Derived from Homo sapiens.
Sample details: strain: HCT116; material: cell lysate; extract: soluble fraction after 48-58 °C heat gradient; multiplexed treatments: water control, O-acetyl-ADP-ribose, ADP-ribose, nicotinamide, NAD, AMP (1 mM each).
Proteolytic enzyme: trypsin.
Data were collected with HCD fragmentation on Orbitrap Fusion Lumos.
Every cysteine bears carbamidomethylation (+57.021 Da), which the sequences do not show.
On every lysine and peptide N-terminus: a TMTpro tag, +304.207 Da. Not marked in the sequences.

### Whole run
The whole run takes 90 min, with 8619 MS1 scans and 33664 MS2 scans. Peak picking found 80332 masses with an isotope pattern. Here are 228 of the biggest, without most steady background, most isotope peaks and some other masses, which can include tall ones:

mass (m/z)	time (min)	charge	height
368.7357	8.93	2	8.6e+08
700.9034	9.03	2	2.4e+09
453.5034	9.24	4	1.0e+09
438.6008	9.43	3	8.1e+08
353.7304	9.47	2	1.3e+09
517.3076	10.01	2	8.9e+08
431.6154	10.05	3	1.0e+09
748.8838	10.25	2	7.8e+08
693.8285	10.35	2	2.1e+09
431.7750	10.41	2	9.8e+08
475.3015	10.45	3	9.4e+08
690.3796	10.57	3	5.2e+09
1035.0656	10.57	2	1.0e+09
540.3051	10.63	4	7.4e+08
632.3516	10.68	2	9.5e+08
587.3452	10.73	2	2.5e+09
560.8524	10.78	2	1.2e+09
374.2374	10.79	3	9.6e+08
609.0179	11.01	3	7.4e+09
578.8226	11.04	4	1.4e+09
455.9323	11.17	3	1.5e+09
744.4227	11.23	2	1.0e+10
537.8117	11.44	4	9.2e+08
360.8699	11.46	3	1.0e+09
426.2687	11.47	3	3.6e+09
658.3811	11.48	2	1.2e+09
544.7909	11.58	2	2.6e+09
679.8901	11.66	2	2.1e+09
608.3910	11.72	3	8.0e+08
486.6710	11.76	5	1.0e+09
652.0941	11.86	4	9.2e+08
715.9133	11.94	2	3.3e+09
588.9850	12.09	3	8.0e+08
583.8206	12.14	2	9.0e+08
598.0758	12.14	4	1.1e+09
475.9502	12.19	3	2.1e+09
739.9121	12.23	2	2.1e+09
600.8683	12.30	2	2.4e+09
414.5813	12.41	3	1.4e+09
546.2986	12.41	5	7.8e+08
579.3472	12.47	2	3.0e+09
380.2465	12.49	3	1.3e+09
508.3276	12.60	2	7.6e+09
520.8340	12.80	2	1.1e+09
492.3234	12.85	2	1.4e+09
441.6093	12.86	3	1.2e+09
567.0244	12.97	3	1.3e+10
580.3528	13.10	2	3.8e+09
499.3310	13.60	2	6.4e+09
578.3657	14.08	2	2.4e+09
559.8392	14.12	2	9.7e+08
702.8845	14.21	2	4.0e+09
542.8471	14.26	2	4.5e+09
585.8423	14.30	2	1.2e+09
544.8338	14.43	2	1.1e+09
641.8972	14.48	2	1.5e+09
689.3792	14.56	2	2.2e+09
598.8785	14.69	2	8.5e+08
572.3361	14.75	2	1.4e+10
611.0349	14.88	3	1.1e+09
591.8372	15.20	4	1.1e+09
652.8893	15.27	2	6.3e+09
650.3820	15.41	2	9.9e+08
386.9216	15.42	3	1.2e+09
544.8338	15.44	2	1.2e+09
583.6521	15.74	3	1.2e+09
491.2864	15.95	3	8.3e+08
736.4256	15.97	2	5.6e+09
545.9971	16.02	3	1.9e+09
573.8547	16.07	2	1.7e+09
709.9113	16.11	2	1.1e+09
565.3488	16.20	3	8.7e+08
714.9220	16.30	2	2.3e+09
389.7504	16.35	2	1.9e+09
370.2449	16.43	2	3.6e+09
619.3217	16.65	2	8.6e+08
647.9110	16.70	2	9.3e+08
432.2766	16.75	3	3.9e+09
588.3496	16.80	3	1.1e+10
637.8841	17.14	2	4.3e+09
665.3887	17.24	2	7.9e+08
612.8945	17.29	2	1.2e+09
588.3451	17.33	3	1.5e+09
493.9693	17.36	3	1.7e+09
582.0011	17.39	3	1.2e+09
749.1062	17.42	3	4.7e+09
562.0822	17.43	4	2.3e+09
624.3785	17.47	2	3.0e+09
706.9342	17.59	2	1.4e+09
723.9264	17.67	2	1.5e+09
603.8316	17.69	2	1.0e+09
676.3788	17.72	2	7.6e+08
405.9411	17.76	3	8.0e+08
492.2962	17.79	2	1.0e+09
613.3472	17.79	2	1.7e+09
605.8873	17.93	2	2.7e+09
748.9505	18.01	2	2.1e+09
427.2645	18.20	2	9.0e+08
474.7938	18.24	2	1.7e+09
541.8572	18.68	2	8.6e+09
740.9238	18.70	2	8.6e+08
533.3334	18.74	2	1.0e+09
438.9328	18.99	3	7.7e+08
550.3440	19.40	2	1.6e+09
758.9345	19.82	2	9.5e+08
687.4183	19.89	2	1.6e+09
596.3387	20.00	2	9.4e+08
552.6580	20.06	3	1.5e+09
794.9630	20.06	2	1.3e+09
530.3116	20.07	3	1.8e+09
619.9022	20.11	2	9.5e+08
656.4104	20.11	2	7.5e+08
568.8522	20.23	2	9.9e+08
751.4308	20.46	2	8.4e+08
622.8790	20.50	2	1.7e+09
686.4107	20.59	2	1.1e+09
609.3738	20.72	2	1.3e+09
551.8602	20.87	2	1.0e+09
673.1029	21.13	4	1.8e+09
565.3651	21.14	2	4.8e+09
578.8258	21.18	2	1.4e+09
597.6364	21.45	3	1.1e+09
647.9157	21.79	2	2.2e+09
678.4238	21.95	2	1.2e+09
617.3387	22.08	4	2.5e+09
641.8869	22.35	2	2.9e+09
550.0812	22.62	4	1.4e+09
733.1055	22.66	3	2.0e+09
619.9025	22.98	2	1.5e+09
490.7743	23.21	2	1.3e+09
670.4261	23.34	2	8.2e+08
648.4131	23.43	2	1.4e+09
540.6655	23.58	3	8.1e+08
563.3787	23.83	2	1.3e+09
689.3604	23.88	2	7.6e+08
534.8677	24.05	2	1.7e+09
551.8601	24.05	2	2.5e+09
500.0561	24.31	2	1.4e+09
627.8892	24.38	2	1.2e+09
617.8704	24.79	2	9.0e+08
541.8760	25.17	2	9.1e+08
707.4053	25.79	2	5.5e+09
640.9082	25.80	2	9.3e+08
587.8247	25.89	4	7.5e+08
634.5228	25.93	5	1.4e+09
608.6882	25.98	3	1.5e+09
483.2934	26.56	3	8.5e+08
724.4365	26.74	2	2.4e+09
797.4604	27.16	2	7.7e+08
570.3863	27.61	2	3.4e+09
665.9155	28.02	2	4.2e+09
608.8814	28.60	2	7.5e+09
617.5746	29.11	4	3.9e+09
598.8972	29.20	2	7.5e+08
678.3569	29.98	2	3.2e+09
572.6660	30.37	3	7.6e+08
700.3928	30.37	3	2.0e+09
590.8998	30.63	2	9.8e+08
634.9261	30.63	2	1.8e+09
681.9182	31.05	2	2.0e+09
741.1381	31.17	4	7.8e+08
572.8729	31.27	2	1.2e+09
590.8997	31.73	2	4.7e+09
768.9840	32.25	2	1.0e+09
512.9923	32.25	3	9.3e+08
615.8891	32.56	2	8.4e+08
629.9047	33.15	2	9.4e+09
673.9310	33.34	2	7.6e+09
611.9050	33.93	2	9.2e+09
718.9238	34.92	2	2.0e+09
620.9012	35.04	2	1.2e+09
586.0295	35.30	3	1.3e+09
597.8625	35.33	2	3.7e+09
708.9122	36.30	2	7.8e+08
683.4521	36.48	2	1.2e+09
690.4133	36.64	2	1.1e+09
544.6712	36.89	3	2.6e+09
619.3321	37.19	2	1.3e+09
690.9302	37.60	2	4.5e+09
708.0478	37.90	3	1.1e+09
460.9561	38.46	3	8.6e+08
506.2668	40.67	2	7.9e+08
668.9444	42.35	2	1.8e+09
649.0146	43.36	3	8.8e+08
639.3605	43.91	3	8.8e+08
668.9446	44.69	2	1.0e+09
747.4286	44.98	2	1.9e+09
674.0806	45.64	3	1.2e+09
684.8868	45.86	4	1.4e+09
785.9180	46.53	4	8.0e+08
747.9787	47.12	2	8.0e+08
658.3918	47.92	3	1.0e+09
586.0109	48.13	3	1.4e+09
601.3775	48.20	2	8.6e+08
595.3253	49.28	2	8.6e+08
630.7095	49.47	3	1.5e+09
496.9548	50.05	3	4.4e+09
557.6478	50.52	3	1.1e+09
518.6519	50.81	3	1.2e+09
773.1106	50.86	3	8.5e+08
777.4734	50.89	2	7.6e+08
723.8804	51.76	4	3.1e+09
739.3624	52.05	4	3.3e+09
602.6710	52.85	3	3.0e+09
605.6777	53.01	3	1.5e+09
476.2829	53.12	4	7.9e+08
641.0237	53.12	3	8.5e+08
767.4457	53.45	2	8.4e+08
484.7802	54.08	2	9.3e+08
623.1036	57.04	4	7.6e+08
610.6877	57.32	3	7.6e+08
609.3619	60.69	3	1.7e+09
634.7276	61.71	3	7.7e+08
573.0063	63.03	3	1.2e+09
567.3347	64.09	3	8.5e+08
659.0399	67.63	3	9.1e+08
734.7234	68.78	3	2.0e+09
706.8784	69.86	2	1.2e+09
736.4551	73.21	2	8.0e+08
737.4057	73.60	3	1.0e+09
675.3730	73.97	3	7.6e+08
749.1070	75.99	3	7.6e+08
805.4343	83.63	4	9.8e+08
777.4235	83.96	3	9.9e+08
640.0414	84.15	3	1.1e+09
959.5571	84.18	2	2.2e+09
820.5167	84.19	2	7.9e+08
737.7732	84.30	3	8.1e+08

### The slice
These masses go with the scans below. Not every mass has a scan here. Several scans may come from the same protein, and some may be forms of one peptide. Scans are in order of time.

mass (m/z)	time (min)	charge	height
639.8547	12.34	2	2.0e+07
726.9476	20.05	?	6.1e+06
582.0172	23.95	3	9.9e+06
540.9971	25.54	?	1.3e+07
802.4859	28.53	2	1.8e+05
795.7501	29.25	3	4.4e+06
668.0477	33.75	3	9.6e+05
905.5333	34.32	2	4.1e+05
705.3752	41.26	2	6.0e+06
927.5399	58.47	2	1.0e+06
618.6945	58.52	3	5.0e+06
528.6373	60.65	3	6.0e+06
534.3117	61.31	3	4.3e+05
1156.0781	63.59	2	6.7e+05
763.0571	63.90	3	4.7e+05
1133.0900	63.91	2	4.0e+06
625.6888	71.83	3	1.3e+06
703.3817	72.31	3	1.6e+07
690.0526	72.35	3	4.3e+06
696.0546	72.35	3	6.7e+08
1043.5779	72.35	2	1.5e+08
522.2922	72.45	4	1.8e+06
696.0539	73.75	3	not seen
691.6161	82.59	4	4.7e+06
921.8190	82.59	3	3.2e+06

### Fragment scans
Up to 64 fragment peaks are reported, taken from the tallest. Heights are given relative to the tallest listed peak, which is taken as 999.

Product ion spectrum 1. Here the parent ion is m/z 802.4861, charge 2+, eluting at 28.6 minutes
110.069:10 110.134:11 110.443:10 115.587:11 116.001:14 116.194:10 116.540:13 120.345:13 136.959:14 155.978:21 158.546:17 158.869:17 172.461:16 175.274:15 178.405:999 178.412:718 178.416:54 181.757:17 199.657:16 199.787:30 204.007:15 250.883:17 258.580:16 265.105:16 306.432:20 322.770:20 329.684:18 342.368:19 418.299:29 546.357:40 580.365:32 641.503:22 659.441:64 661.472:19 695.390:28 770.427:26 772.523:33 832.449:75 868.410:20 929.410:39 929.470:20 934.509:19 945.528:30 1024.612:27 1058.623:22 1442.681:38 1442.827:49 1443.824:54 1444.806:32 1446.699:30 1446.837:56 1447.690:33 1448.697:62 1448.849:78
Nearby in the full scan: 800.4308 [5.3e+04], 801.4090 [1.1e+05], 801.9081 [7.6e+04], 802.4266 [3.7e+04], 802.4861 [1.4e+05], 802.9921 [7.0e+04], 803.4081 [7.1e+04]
ID: IQLIHDEK
Confidence: 0.90
Runners-up: none close
Assignments: {"832.45": "y4", "659.44": "b3", "546.36": "b2", "772.52": "b4", "580.37": "y2", "945.53": "y5", "418.30": "b1", "695.39": "y3", "1024.61": "b6", "1058.62": "y6", "110.07": "H immonium"}

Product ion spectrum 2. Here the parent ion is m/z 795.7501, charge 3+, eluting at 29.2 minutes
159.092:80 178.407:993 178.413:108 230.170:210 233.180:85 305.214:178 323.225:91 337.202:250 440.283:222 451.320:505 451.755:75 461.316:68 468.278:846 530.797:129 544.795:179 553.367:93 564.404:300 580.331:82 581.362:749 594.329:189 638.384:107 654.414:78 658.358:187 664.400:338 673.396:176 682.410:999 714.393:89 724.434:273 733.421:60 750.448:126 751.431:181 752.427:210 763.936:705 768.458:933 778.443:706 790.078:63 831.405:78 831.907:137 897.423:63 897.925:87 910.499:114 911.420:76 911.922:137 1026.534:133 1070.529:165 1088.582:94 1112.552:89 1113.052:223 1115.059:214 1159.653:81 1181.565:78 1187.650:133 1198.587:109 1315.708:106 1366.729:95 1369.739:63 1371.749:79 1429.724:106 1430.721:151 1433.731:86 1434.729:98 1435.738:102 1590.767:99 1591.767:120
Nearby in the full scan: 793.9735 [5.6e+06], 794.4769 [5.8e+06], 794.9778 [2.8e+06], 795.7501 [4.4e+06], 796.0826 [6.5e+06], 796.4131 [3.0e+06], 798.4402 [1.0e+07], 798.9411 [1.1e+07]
ID: RPDQTWVQCDACLK
Confidence: 0.99
Runners-up: none close
Assignments: {"778.44": "y4-NH3", "451.32": "y1", "564.40": "y2", "724.43": "y3", "337.20": "b3++", "594.33": "b7++", "658.36": "b8++", "544.80": "b6++", "305.21": "intact tag", "673.40": "b3", "1070.53": "y6", "911.92": "b12++ iso1", "831.91": "b11++ iso1", "1187.65": "b7", "1591.77": "b10 iso1", "910.50": "y5", "1198.59": "y7", "1315.71": "b8", "1590.77": "b10", "1088.58": "b6", "1159.65": "a7", "159.09": "W immonium", "831.41": "b11++", "1181.57": "y7-NH3", "911.42": "b12++", "451.76": "b5++", "461.32": "b1", "790.08": "precursor-NH3+++"}

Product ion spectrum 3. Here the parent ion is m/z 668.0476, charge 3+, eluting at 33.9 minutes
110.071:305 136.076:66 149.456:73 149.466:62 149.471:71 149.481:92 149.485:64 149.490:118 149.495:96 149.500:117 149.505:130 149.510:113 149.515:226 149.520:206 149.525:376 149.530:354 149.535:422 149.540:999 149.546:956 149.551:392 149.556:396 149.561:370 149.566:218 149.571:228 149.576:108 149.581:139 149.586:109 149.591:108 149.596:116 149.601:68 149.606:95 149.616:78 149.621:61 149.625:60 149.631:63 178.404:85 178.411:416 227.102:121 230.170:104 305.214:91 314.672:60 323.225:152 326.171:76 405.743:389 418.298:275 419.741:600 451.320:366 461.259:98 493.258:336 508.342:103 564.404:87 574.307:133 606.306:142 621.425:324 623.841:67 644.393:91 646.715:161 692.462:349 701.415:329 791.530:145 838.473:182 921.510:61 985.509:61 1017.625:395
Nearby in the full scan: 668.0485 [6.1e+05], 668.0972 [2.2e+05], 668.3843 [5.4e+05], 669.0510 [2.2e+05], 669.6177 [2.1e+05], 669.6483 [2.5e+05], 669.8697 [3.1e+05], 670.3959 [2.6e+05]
ID: LPEGHM[Oxidation]PEVAGLK
Confidence: 0.99
Runners-up: none close
Assignments: {"419.74": "b5++", "1017.63": "y7", "451.32": "y1", "692.46": "y4", "493.26": "b6++", "701.42": "b4", "621.43": "y3", "110.07": "H immonium", "418.30": "b1", "838.47": "b5", "646.72": "precursor-CH4SO+++", "791.53": "y5", "606.31": "b8++", "305.21": "intact tag", "644.39": "b3", "564.40": "y2", "326.17": "internal PEV", "921.51": "b6-CH4SO", "985.51": "b6"}

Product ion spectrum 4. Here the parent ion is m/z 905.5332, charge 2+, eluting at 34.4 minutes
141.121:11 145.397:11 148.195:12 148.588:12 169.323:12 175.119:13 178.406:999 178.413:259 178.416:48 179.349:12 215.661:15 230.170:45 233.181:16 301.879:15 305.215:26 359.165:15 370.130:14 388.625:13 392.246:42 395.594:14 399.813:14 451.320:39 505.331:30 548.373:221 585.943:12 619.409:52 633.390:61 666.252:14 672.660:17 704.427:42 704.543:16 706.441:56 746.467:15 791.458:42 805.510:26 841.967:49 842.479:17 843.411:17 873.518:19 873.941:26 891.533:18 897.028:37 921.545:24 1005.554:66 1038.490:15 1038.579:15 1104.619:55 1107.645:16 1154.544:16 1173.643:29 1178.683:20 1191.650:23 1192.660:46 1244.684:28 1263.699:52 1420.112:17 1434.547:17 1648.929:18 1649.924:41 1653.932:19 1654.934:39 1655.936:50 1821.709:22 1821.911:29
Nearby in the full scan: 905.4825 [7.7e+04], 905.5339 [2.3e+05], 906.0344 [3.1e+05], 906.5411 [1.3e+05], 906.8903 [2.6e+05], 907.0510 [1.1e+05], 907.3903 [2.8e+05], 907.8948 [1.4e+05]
ID: SIQASVDVSAPK
Confidence: 0.99
Runners-up: none close
Assignments: {"548.37": "y2", "1005.55": "b7", "633.39": "b3", "706.44": "y4", "1104.62": "b8", "619.41": "y3", "791.46": "b5", "704.43": "b4", "392.25": "b1", "451.32": "y1", "505.33": "b2", "1173.64": "b9-H2O", "1244.68": "b10-H2O", "305.22": "intact tag", "805.51": "y5", "1191.65": "b9"}

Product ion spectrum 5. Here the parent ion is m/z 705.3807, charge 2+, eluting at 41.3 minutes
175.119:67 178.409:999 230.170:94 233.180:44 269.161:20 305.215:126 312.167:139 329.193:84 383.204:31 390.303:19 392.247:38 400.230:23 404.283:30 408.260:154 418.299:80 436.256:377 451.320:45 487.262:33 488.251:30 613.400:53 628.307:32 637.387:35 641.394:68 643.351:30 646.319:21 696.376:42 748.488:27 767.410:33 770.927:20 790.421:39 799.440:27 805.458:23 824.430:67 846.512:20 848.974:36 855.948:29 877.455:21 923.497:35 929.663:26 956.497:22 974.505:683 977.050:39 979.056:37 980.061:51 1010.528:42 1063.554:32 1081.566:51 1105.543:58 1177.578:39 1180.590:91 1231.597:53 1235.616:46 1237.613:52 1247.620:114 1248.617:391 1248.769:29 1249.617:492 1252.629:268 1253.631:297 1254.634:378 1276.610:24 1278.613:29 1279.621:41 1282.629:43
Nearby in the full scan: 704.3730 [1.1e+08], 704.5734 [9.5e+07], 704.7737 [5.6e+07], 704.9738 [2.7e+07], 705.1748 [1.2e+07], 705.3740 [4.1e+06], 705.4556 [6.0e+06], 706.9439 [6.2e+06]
ID: MPSFGVSAPGR
Confidence: 0.99
Runners-up: none close
Assignments: {"974.51": "y10", "436.26": "b1", "408.26": "a1", "312.17": "y3-NH3", "305.22": "intact tag", "329.19": "y3", "824.43": "b5", "175.12": "y1", "1081.57": "b8", "696.38": "precursor-H2O++", "1010.53": "b7", "790.42": "y8", "923.50": "b6", "487.26": "y5", "767.41": "b4", "1063.55": "b8-H2O", "383.20": "y4-NH3", "643.35": "y7", "488.25": "internal PSFGV", "400.23": "y4", "956.50": "y10-H2O", "877.46": "y9"}

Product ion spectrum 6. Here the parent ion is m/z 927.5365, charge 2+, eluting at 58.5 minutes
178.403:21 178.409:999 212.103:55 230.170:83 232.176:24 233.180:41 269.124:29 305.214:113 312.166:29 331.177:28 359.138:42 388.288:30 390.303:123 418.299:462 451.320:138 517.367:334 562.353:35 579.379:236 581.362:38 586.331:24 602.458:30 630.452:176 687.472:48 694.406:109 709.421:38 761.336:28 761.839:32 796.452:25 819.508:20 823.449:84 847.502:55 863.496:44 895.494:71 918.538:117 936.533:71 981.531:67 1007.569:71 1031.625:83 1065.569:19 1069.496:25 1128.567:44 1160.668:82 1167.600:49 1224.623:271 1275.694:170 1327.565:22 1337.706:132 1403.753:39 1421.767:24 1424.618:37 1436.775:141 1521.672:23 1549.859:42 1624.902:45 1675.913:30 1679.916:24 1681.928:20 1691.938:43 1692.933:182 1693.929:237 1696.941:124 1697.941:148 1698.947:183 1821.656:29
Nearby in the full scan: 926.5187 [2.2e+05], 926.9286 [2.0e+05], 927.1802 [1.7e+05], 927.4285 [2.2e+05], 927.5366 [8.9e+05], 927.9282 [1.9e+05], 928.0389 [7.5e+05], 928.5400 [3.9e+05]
ID: IVIGCALEDQK
Confidence: 0.99
Runners-up: none close
Assignments: {"418.30": "b1", "517.37": "b2", "1224.62": "y8", "579.38": "y2", "630.45": "b3", "1275.69": "b9", "1436.78": "y10", "451.32": "y1", "1337.71": "y9", "390.30": "a1", "918.54": "b6", "305.21": "intact tag", "694.41": "y3", "823.45": "y4", "1031.63": "b7", "1160.67": "b8", "936.53": "y5", "1007.57": "y6", "847.50": "b5", "1167.60": "y7", "687.47": "b4", "1403.75": "b10", "562.35": "y2-NH3", "602.46": "a3", "819.51": "a5"}

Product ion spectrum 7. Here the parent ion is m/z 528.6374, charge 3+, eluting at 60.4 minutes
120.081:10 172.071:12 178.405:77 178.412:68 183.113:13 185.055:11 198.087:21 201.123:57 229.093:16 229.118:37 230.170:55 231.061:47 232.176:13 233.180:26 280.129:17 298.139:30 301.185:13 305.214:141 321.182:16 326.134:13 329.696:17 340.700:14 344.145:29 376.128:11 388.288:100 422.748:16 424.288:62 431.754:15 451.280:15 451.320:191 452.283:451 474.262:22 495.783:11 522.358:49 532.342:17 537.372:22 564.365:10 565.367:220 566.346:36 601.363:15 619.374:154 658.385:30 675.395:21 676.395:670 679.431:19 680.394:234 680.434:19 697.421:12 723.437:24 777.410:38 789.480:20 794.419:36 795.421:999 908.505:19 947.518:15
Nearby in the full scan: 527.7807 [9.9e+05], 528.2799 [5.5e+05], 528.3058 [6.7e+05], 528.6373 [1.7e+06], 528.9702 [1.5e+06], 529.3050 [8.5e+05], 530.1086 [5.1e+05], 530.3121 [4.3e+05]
ID: FLDDLGN[Ammonia-loss]AK
Confidence: 0.75
Runners-up: something else, probability 0.25
Assignments: {"795.42": "b4", "676.40": "y4", "452.28": "b1", "680.39": "b3", "565.37": "b2", "451.32": "y1", "619.37": "y3", "305.21": "intact tag", "424.29": "a1", "201.12": "internal LD-CO", "522.36": "y2", "231.06": "internal DD", "777.41": "b4-H2O", "229.12": "internal LD", "658.39": "y4-H2O", "344.15": "internal LDD", "537.37": "a2", "789.48": "y5", "908.51": "b5", "601.36": "y3-H2O", "947.52": "b6-H2O", "120.08": "F immonium"}

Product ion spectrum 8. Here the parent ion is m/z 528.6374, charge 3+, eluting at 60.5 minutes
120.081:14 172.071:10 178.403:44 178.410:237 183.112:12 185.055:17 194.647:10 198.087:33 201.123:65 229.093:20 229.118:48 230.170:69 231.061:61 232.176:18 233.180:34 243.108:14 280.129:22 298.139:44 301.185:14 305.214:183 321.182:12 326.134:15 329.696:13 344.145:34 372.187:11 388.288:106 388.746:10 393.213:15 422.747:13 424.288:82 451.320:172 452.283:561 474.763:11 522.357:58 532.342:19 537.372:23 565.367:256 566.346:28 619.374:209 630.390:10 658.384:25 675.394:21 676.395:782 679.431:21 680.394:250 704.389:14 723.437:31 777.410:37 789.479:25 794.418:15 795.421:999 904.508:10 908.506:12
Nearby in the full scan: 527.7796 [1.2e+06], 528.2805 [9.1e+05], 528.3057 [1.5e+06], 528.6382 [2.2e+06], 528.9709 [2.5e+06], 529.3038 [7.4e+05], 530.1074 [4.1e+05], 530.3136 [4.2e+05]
ID: FLDDLGN[Ammonia-loss]AK
Confidence: 0.75
Runners-up: something else, probability 0.25
Assignments: {"795.42": "b4", "676.40": "y4", "452.28": "b1", "565.37": "b2", "680.39": "b3", "619.37": "y3", "305.21": "intact tag", "451.32": "y1", "424.29": "a1", "201.12": "internal LD-CO", "231.06": "internal DD", "522.36": "y2", "229.12": "internal LD", "777.41": "b4-H2O", "344.15": "internal LDD", "789.48": "y5", "658.38": "y4-H2O", "537.37": "a2", "120.08": "F immonium", "908.51": "b5", "904.51": "y6"}

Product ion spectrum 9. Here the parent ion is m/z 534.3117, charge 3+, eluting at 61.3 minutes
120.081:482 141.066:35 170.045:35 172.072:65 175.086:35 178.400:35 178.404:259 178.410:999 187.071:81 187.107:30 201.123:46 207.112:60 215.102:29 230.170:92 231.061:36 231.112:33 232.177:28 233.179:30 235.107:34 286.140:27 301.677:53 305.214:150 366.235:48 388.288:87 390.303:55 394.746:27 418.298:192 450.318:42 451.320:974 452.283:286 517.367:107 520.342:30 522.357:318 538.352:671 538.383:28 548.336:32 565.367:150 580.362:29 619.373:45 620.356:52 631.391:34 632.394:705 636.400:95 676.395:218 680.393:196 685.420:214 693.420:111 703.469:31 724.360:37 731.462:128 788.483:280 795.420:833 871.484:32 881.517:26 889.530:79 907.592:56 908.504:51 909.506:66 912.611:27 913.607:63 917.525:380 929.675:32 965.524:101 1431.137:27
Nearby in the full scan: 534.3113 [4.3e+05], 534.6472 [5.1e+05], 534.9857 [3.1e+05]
ID: FLDDLGNAK
Confidence: 0.99
Runners-up: none close
Assignments: {"451.32": "y1", "795.42": "b4", "120.08": "F immonium", "522.36": "y2", "452.28": "b1", "676.40": "y4-NH3", "680.39": "b3", "565.37": "b2", "305.21": "intact tag", "693.42": "y4", "965.52": "b6", "636.40": "y3", "908.50": "b5", "619.37": "y3-NH3", "286.14": "internal DLG"}

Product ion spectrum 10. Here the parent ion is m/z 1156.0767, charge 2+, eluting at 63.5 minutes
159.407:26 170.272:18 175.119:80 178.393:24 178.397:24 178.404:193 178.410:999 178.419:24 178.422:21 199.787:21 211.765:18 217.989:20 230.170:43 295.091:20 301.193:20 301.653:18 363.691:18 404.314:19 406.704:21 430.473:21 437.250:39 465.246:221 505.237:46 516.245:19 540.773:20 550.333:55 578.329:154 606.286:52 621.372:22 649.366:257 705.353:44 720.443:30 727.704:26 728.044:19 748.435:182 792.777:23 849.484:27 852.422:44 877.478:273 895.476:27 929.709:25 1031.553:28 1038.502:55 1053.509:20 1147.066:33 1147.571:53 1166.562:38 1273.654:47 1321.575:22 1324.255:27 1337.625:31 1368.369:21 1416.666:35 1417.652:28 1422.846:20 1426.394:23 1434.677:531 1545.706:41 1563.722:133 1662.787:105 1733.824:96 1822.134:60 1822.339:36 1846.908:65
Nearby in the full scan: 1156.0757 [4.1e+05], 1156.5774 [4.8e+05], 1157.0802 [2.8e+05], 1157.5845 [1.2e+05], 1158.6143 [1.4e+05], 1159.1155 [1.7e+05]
ID: CIAVEPGNQWFVTGSADR
Confidence: 0.99
Runners-up: none close
Assignments: {"1434.68": "y13", "877.48": "b5", "649.37": "b3", "465.25": "b1", "748.44": "b4", "578.33": "b2", "1563.72": "y14", "1662.79": "y15", "1733.82": "y16", "175.12": "y1", "1846.91": "y17", "550.33": "a2", "1038.50": "y9", "1147.57": "precursor-NH3++", "606.29": "y6", "1273.65": "b9", "505.24": "y5", "705.35": "y7", "852.42": "y8", "1545.71": "y14-H2O", "437.25": "a1", "1166.56": "y10", "1416.67": "y13-H2O", "1147.07": "precursor-H2O++", "1337.63": "y12", "720.44": "a4", "1031.55": "b7", "1417.65": "y13-NH3", "849.48": "a5", "621.37": "a3"}

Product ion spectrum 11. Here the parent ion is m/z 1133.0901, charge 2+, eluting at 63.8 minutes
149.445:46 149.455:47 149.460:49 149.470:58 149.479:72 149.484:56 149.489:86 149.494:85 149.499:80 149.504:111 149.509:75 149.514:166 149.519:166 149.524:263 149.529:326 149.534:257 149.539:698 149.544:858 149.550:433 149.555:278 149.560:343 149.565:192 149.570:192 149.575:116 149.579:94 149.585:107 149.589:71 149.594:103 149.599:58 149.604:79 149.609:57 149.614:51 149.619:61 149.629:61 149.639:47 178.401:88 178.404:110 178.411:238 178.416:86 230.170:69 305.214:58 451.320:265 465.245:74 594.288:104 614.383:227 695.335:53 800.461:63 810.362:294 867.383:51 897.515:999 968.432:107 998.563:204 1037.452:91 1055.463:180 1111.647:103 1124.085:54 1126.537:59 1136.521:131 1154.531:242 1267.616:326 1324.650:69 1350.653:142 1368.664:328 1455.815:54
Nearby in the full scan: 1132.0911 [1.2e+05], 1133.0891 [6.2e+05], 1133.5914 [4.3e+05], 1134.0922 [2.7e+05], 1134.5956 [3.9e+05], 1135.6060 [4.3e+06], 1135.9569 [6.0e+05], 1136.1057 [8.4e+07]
ID: CETDGTSVLTPWYK
Confidence: 0.99
Runners-up: none close
Assignments: {"897.52": "y4", "1368.66": "b10", "1267.62": "b9", "810.36": "b4", "451.32": "y1", "1154.53": "b8", "614.38": "y2", "998.56": "y5", "1055.46": "b7", "1350.65": "b10-H2O", "1136.52": "b8-H2O", "968.43": "b6", "594.29": "b2", "1111.65": "y6", "1037.45": "b7-H2O", "465.25": "b1", "800.46": "y3", "1126.54": "a8", "305.21": "intact tag", "1455.82": "y10", "1124.09": "precursor-H2O++", "695.34": "b3", "867.38": "b5"}

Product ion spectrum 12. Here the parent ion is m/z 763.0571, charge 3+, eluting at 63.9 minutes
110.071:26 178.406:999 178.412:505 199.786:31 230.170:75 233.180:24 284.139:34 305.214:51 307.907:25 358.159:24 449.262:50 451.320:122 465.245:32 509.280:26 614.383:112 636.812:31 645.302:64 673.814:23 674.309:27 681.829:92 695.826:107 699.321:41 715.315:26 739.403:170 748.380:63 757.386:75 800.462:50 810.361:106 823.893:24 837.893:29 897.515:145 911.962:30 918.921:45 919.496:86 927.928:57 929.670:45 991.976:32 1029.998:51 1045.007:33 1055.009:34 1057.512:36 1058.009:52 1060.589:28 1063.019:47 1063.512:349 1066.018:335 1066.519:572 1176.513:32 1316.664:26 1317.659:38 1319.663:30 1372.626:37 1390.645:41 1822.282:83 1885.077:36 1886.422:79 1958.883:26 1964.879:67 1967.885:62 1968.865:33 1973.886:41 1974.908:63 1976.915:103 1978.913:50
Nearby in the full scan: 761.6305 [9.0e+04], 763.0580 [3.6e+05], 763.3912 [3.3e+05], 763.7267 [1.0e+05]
ID: unassigned

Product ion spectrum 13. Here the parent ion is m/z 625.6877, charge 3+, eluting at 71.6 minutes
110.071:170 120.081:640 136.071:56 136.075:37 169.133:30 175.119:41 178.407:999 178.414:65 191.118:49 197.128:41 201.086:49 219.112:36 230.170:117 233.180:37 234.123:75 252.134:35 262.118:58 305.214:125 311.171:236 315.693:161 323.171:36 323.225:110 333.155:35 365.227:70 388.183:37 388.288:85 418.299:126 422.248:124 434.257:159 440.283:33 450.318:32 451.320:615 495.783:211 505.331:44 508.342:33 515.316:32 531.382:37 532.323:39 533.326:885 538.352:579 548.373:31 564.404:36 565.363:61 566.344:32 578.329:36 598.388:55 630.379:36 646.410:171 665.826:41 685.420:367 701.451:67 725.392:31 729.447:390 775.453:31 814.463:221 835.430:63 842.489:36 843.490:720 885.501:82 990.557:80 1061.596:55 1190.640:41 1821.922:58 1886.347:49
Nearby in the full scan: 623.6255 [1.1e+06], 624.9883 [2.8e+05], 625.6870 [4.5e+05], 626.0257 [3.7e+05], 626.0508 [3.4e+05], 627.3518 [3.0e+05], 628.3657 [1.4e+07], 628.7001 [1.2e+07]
ID: EVPVNFAEFSK
Confidence: 0.99
Runners-up: none close
Assignments: {"533.33": "b2", "843.49": "b5", "120.08": "F immonium", "451.32": "y1", "538.35": "y2", "729.45": "b4", "685.42": "y3", "311.17": "internal PVN", "814.46": "y4", "434.26": "b1", "305.21": "intact tag", "885.50": "y5", "990.56": "b6", "234.12": "internal NF-CO", "701.45": "a4", "262.12": "internal NF", "1061.60": "b7", "201.09": "internal AE", "191.12": "internal FA-CO", "505.33": "a2", "1190.64": "b8", "197.13": "internal VP", "630.38": "b3", "219.11": "internal FA", "333.16": "internal NFA", "515.32": "b2-H2O", "169.13": "internal VP-CO"}

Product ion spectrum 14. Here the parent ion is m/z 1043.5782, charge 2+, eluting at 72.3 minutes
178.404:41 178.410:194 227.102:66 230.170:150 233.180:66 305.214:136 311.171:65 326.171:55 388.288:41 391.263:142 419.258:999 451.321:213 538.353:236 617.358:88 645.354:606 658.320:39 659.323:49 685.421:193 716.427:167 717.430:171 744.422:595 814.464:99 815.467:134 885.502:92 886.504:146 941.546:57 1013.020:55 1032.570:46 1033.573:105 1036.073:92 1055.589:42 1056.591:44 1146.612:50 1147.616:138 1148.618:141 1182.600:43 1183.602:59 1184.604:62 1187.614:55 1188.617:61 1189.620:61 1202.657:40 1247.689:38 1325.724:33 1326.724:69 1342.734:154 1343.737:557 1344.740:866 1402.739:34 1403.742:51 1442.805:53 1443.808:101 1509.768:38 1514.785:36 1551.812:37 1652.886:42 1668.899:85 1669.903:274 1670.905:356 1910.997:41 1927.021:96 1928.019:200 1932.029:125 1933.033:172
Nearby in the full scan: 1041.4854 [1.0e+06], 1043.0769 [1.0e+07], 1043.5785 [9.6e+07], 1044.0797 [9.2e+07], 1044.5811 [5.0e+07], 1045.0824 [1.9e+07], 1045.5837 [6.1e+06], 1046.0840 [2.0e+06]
Against scan 13, this peptide measures about 211.10 Da heavier. The peaks in common include scan 13's y1, y2, y3, y4 and y5. Shifted by that mass: that scan's b1 to 645.35 (b3 here), b2 to 744.42 (b4 here).
ID: NPEVPVNFAEFSK
Confidence: 0.99
Runners-up: none close
Assignments: {"419.26": "b1", "645.35": "b3", "744.42": "b4", "538.35": "y2", "451.32": "y1", "685.42": "y3", "716.43": "a4", "1342.73": "y9", "391.26": "a1", "305.21": "intact tag", "814.46": "y4", "885.50": "y5", "617.36": "a3", "311.17": "internal PVN", "326.17": "internal PEV", "1146.61": "y7", "1032.57": "y6", "658.32": "internal PVNFAE"}

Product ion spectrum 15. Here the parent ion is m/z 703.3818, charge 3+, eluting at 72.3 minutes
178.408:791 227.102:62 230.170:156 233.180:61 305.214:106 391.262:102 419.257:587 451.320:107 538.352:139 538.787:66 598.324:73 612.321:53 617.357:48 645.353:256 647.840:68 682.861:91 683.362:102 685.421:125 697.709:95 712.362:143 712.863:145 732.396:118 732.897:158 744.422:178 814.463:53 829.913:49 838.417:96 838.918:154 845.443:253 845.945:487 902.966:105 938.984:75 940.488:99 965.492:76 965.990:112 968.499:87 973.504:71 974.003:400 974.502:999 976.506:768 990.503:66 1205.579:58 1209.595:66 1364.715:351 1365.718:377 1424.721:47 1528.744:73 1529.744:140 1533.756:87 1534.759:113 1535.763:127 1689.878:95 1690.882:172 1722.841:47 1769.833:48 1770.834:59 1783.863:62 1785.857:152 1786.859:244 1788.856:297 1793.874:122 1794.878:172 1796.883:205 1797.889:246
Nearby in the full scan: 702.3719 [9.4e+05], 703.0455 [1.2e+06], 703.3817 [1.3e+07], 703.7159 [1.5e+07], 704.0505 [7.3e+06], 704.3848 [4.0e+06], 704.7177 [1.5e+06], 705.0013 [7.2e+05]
Relative to scan 14, the neutral mass is about 21.98 Da heavier. Shared peaks include scan 14's b1, b3, b4, y1, y2 and y3. Moved by the same mass: scan 14's y9 to 1364.72.
ID: NPEVPVNFAEFSK with a sodium ion in place of a proton (+21.982 Da) (unlocalised)
Confidence: 0.90
Runners-up: none close
Assignments: {"419.26": "b1", "845.95": "y12++ iso1", "1365.72": "y9 iso1", "1364.72": "y9", "645.35": "b3", "845.44": "y12++", "744.42": "b4", "1690.88": "y12 iso1", "732.90": "y10++ iso1", "538.35": "y2", "685.42": "y3", "732.40": "y10++", "451.32": "y1", "305.21": "intact tag", "391.26": "a1", "683.36": "y9++ iso1", "697.71": "precursor-NH3+++", "1689.88": "y12", "682.86": "y9++", "617.36": "a3"}

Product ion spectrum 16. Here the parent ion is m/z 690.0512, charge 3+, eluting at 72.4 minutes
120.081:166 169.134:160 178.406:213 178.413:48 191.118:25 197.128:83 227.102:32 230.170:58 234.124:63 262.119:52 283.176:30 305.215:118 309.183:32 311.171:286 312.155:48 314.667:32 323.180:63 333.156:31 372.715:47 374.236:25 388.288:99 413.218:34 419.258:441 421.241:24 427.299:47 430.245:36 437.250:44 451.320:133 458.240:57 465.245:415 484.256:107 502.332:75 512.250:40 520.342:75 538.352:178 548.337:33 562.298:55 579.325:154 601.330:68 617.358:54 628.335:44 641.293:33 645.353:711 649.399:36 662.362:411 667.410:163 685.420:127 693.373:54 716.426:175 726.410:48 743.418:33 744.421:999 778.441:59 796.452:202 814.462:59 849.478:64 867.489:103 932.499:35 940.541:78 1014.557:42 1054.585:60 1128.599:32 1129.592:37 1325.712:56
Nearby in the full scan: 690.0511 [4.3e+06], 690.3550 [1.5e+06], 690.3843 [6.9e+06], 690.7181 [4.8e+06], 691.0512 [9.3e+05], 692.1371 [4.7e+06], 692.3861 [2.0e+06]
Against scan 14, this peptide measures about 18.01 Da lighter. Shared peaks include scan 14's b1, b3, b4, y1, y2 and y3. Shifted by that mass: that scan's y4 to 796.45, y5 to 867.49, y6 to 1014.56, y7 to 1128.60.
ID: NPEVPVNFAE[Dehydrated]FSK
Confidence: 0.55
Runners-up: NPEVPVNFAEFS[Dehydrated]K, probability 0.30; something else, probability 0.15
Same sequence; the site is what is uncertain.
Assignments, assuming the first: {"744.42": "b4", "645.35": "b3", "419.26": "b1", "311.17": "internal PVN", "796.45": "y4", "538.35": "y2", "716.43": "a4", "120.08": "F immonium", "667.41": "y3-H2O", "169.13": "internal VP-CO", "451.32": "y1", "685.42": "y3", "305.22": "intact tag", "867.49": "y5", "197.13": "internal VP", "940.54": "b6", "520.34": "y2-H2O", "849.48": "y5-H2O", "234.12": "internal NF-CO", "1054.59": "b7", "778.44": "y4-H2O", "458.24": "internal PVNF", "617.36": "a3", "262.12": "internal NF", "726.41": "b4-H2O", "1014.56": "y6", "227.10": "internal PE", "1128.60": "y7", "333.16": "internal NFA"}

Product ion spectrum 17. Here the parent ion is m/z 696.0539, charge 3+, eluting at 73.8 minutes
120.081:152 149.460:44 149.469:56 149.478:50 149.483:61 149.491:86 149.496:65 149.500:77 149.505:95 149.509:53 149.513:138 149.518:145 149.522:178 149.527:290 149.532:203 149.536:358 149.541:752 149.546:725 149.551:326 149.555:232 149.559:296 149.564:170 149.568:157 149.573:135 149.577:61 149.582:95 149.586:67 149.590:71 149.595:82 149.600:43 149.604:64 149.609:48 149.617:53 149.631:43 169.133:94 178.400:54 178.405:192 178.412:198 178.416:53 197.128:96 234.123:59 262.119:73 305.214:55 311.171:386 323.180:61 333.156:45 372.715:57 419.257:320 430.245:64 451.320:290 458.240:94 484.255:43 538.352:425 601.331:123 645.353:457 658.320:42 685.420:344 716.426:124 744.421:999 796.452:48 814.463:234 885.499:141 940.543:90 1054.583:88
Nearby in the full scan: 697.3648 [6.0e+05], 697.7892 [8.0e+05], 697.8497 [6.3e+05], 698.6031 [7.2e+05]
The same neutral mass as scan 14, at another charge. The peaks in common include scan 14's b1, b3, b4, y1, y2, y3, y4 and y5.
ID: NPEVPVNFAEFSK
Confidence: 0.99
Runners-up: none close
Assignments: {"744.42": "b4", "645.35": "b3", "538.35": "y2", "311.17": "internal PVN", "685.42": "y3", "419.26": "b1", "451.32": "y1", "814.46": "y4", "120.08": "F immonium", "885.50": "y5", "716.43": "a4", "458.24": "internal PVNF", "940.54": "b6", "1054.58": "b7", "305.21": "intact tag", "796.45": "y4-H2O", "333.16": "internal NFA", "658.32": "internal PVNFAE"}

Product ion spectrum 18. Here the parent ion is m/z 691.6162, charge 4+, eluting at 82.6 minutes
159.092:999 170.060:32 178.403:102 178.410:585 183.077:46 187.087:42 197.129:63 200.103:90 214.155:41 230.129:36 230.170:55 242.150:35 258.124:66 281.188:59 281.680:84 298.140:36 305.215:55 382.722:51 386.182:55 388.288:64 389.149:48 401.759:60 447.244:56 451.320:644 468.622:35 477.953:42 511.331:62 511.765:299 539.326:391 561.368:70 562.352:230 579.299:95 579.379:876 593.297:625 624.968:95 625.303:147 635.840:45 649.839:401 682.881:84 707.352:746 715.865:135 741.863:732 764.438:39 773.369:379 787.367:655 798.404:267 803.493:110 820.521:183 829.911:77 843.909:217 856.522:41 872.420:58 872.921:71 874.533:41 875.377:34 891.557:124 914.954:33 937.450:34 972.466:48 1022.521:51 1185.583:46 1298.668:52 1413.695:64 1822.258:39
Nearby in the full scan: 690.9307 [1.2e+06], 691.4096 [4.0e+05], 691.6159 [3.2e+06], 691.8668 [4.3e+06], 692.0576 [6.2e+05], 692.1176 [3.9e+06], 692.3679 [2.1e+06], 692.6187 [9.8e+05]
ID: PHPQEEYLDCLWAQIQK
Confidence: 0.99
Runners-up: none close
Assignments: {"159.09": "W immonium", "579.38": "y2", "707.35": "b9++", "787.37": "b10++", "451.32": "y1", "593.30": "b7++", "649.84": "b8++", "539.33": "b2", "511.77": "b6++", "562.35": "y2-NH3", "843.91": "b11++", "820.52": "y4", "891.56": "y5", "803.49": "y4-NH3", "200.10": "internal AQ", "281.68": "y2-NH3++", "561.37": "y2-H2O", "258.12": "internal WA", "1413.70": "b9", "511.33": "a2", "447.24": "b5++", "305.22": "intact tag", "386.18": "internal WAQ", "1298.67": "b8", "382.72": "b4++", "1022.52": "b6", "389.15": "internal LDC", "972.47": "b13++", "1185.58": "b7", "874.53": "y5-NH3", "214.16": "internal QI-CO", "764.44": "b4", "230.13": "internal WA-CO", "242.15": "internal QI"}

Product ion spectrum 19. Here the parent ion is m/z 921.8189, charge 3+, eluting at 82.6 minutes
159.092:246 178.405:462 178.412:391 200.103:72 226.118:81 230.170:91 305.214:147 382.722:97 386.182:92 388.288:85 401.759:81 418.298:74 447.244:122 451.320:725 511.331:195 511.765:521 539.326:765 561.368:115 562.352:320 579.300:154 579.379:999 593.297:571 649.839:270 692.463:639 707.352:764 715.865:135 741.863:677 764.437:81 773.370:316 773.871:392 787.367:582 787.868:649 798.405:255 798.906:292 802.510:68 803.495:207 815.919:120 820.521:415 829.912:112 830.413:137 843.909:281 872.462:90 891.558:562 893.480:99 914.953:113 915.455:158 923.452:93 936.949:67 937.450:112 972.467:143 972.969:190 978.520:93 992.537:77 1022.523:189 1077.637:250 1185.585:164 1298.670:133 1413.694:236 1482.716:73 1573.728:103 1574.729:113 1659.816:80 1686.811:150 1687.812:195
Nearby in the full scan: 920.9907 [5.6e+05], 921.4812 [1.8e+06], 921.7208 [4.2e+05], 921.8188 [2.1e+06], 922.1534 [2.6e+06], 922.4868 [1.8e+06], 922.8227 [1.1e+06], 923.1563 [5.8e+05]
The same neutral mass as scan 18, at another charge and at about the same time. Recurring here: scan 18's b9++, b10++, b11++, b13++, y1, y2, y4 and y5.
ID: PHPQEEYLDCLWAQIQK
Confidence: 0.99
Runners-up: none close
Assignments: {"579.38": "y2", "539.33": "b2", "707.35": "b9++", "451.32": "y1", "787.87": "b10++ iso1", "692.46": "y3", "787.37": "b10++", "593.30": "b7++", "891.56": "y5", "511.77": "b6++", "820.52": "y4", "562.35": "y2-NH3", "843.91": "b11++", "649.84": "b8++", "1077.64": "y6", "159.09": "W immonium", "1413.69": "b9", "803.50": "y4-NH3", "1687.81": "b11 iso1", "511.33": "a2", "972.97": "b13++ iso1", "1022.52": "b6", "1185.59": "b7", "1686.81": "b11", "305.21": "intact tag", "972.47": "b13++", "1298.67": "b8", "447.24": "b5++", "561.37": "y2-H2O", "1574.73": "b10 iso1", "937.45": "b12++ iso1", "1573.73": "b10", "893.48": "b5", "382.72": "b4++", "386.18": "internal WAQ", "226.12": "internal PQ", "764.44": "b4", "200.10": "internal AQ", "802.51": "y4-H2O", "936.95": "b12++"}

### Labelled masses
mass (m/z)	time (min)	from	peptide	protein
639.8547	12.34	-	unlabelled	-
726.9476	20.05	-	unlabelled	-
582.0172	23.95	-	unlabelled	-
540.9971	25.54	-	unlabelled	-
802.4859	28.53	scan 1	IQLIHDEK	AHNAK2
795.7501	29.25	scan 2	RPDQTWVQCDACLK	MORC3
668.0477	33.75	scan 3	LPEGHM[Oxidation]PEVAGLK	AHNAK2
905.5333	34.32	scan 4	SIQASVDVSAPK	AHNAK2
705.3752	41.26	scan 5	MPSFGVSAPGR	AHNAK2
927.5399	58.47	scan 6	IVIGCALEDQK	BAG2
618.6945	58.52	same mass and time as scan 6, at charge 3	IVIGCALEDQK	BAG2
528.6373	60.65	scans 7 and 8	FLDDLGN[Ammonia-loss]AK (uncertain)	BAG2, if the peptide is right
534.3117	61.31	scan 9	FLDDLGNAK	BAG2
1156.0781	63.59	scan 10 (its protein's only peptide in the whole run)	CIAVEPGNQWFVTGSADR	PLRG1 (rests on one peptide)
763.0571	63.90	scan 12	unlabelled	-
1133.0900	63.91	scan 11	CETDGTSVLTPWYK	NCBP1
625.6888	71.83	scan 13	EVPVNFAEFSK	HMGB3
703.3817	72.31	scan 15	NPEVPVNFAEFSK plus a sodium ion in place of a proton (+21.982 Da), site not determined	HMGB3
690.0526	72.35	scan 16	NPEVPVNFAE[Dehydrated]FSK (site uncertain)	HMGB3
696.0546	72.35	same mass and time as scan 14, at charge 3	NPEVPVNFAEFSK	HMGB3
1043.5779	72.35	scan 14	NPEVPVNFAEFSK	HMGB3
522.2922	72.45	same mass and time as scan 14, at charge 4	NPEVPVNFAEFSK	HMGB3
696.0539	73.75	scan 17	NPEVPVNFAEFSK	HMGB3
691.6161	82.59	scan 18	PHPQEEYLDCLWAQIQK	NCBP1
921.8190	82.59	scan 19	PHPQEEYLDCLWAQIQK	NCBP1

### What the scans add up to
- Scans 1, 3, 4 and 5: 4 peptides of Protein AHNAK2 (AHNAK2, Q8IVF2). These scans cover residues 648-655, 1995-2005, 3326-3337 and 4531-4543 of its 5795 residues.
- Scans 6 and 9: 2 peptides of BAG family molecular chaperone regulator 2 (BAG2, O95816). These scans cover residues 124-132 and 158-168 of its 211 residues. Scans 7 and 8 may belong here too.
- Scans 11, 18 and 19: 2 peptides of Nuclear cap-binding protein subunit 1 (NCBP1, Q09161). These scans cover residues 222-238 and 728-741 of its 790 residues.
- Scans 13, 14, 15, 16 and 17: 2 peptides of High mobility group protein B3 (HMGB3, O15347). These scans cover residues 31-43 of its 200 residues.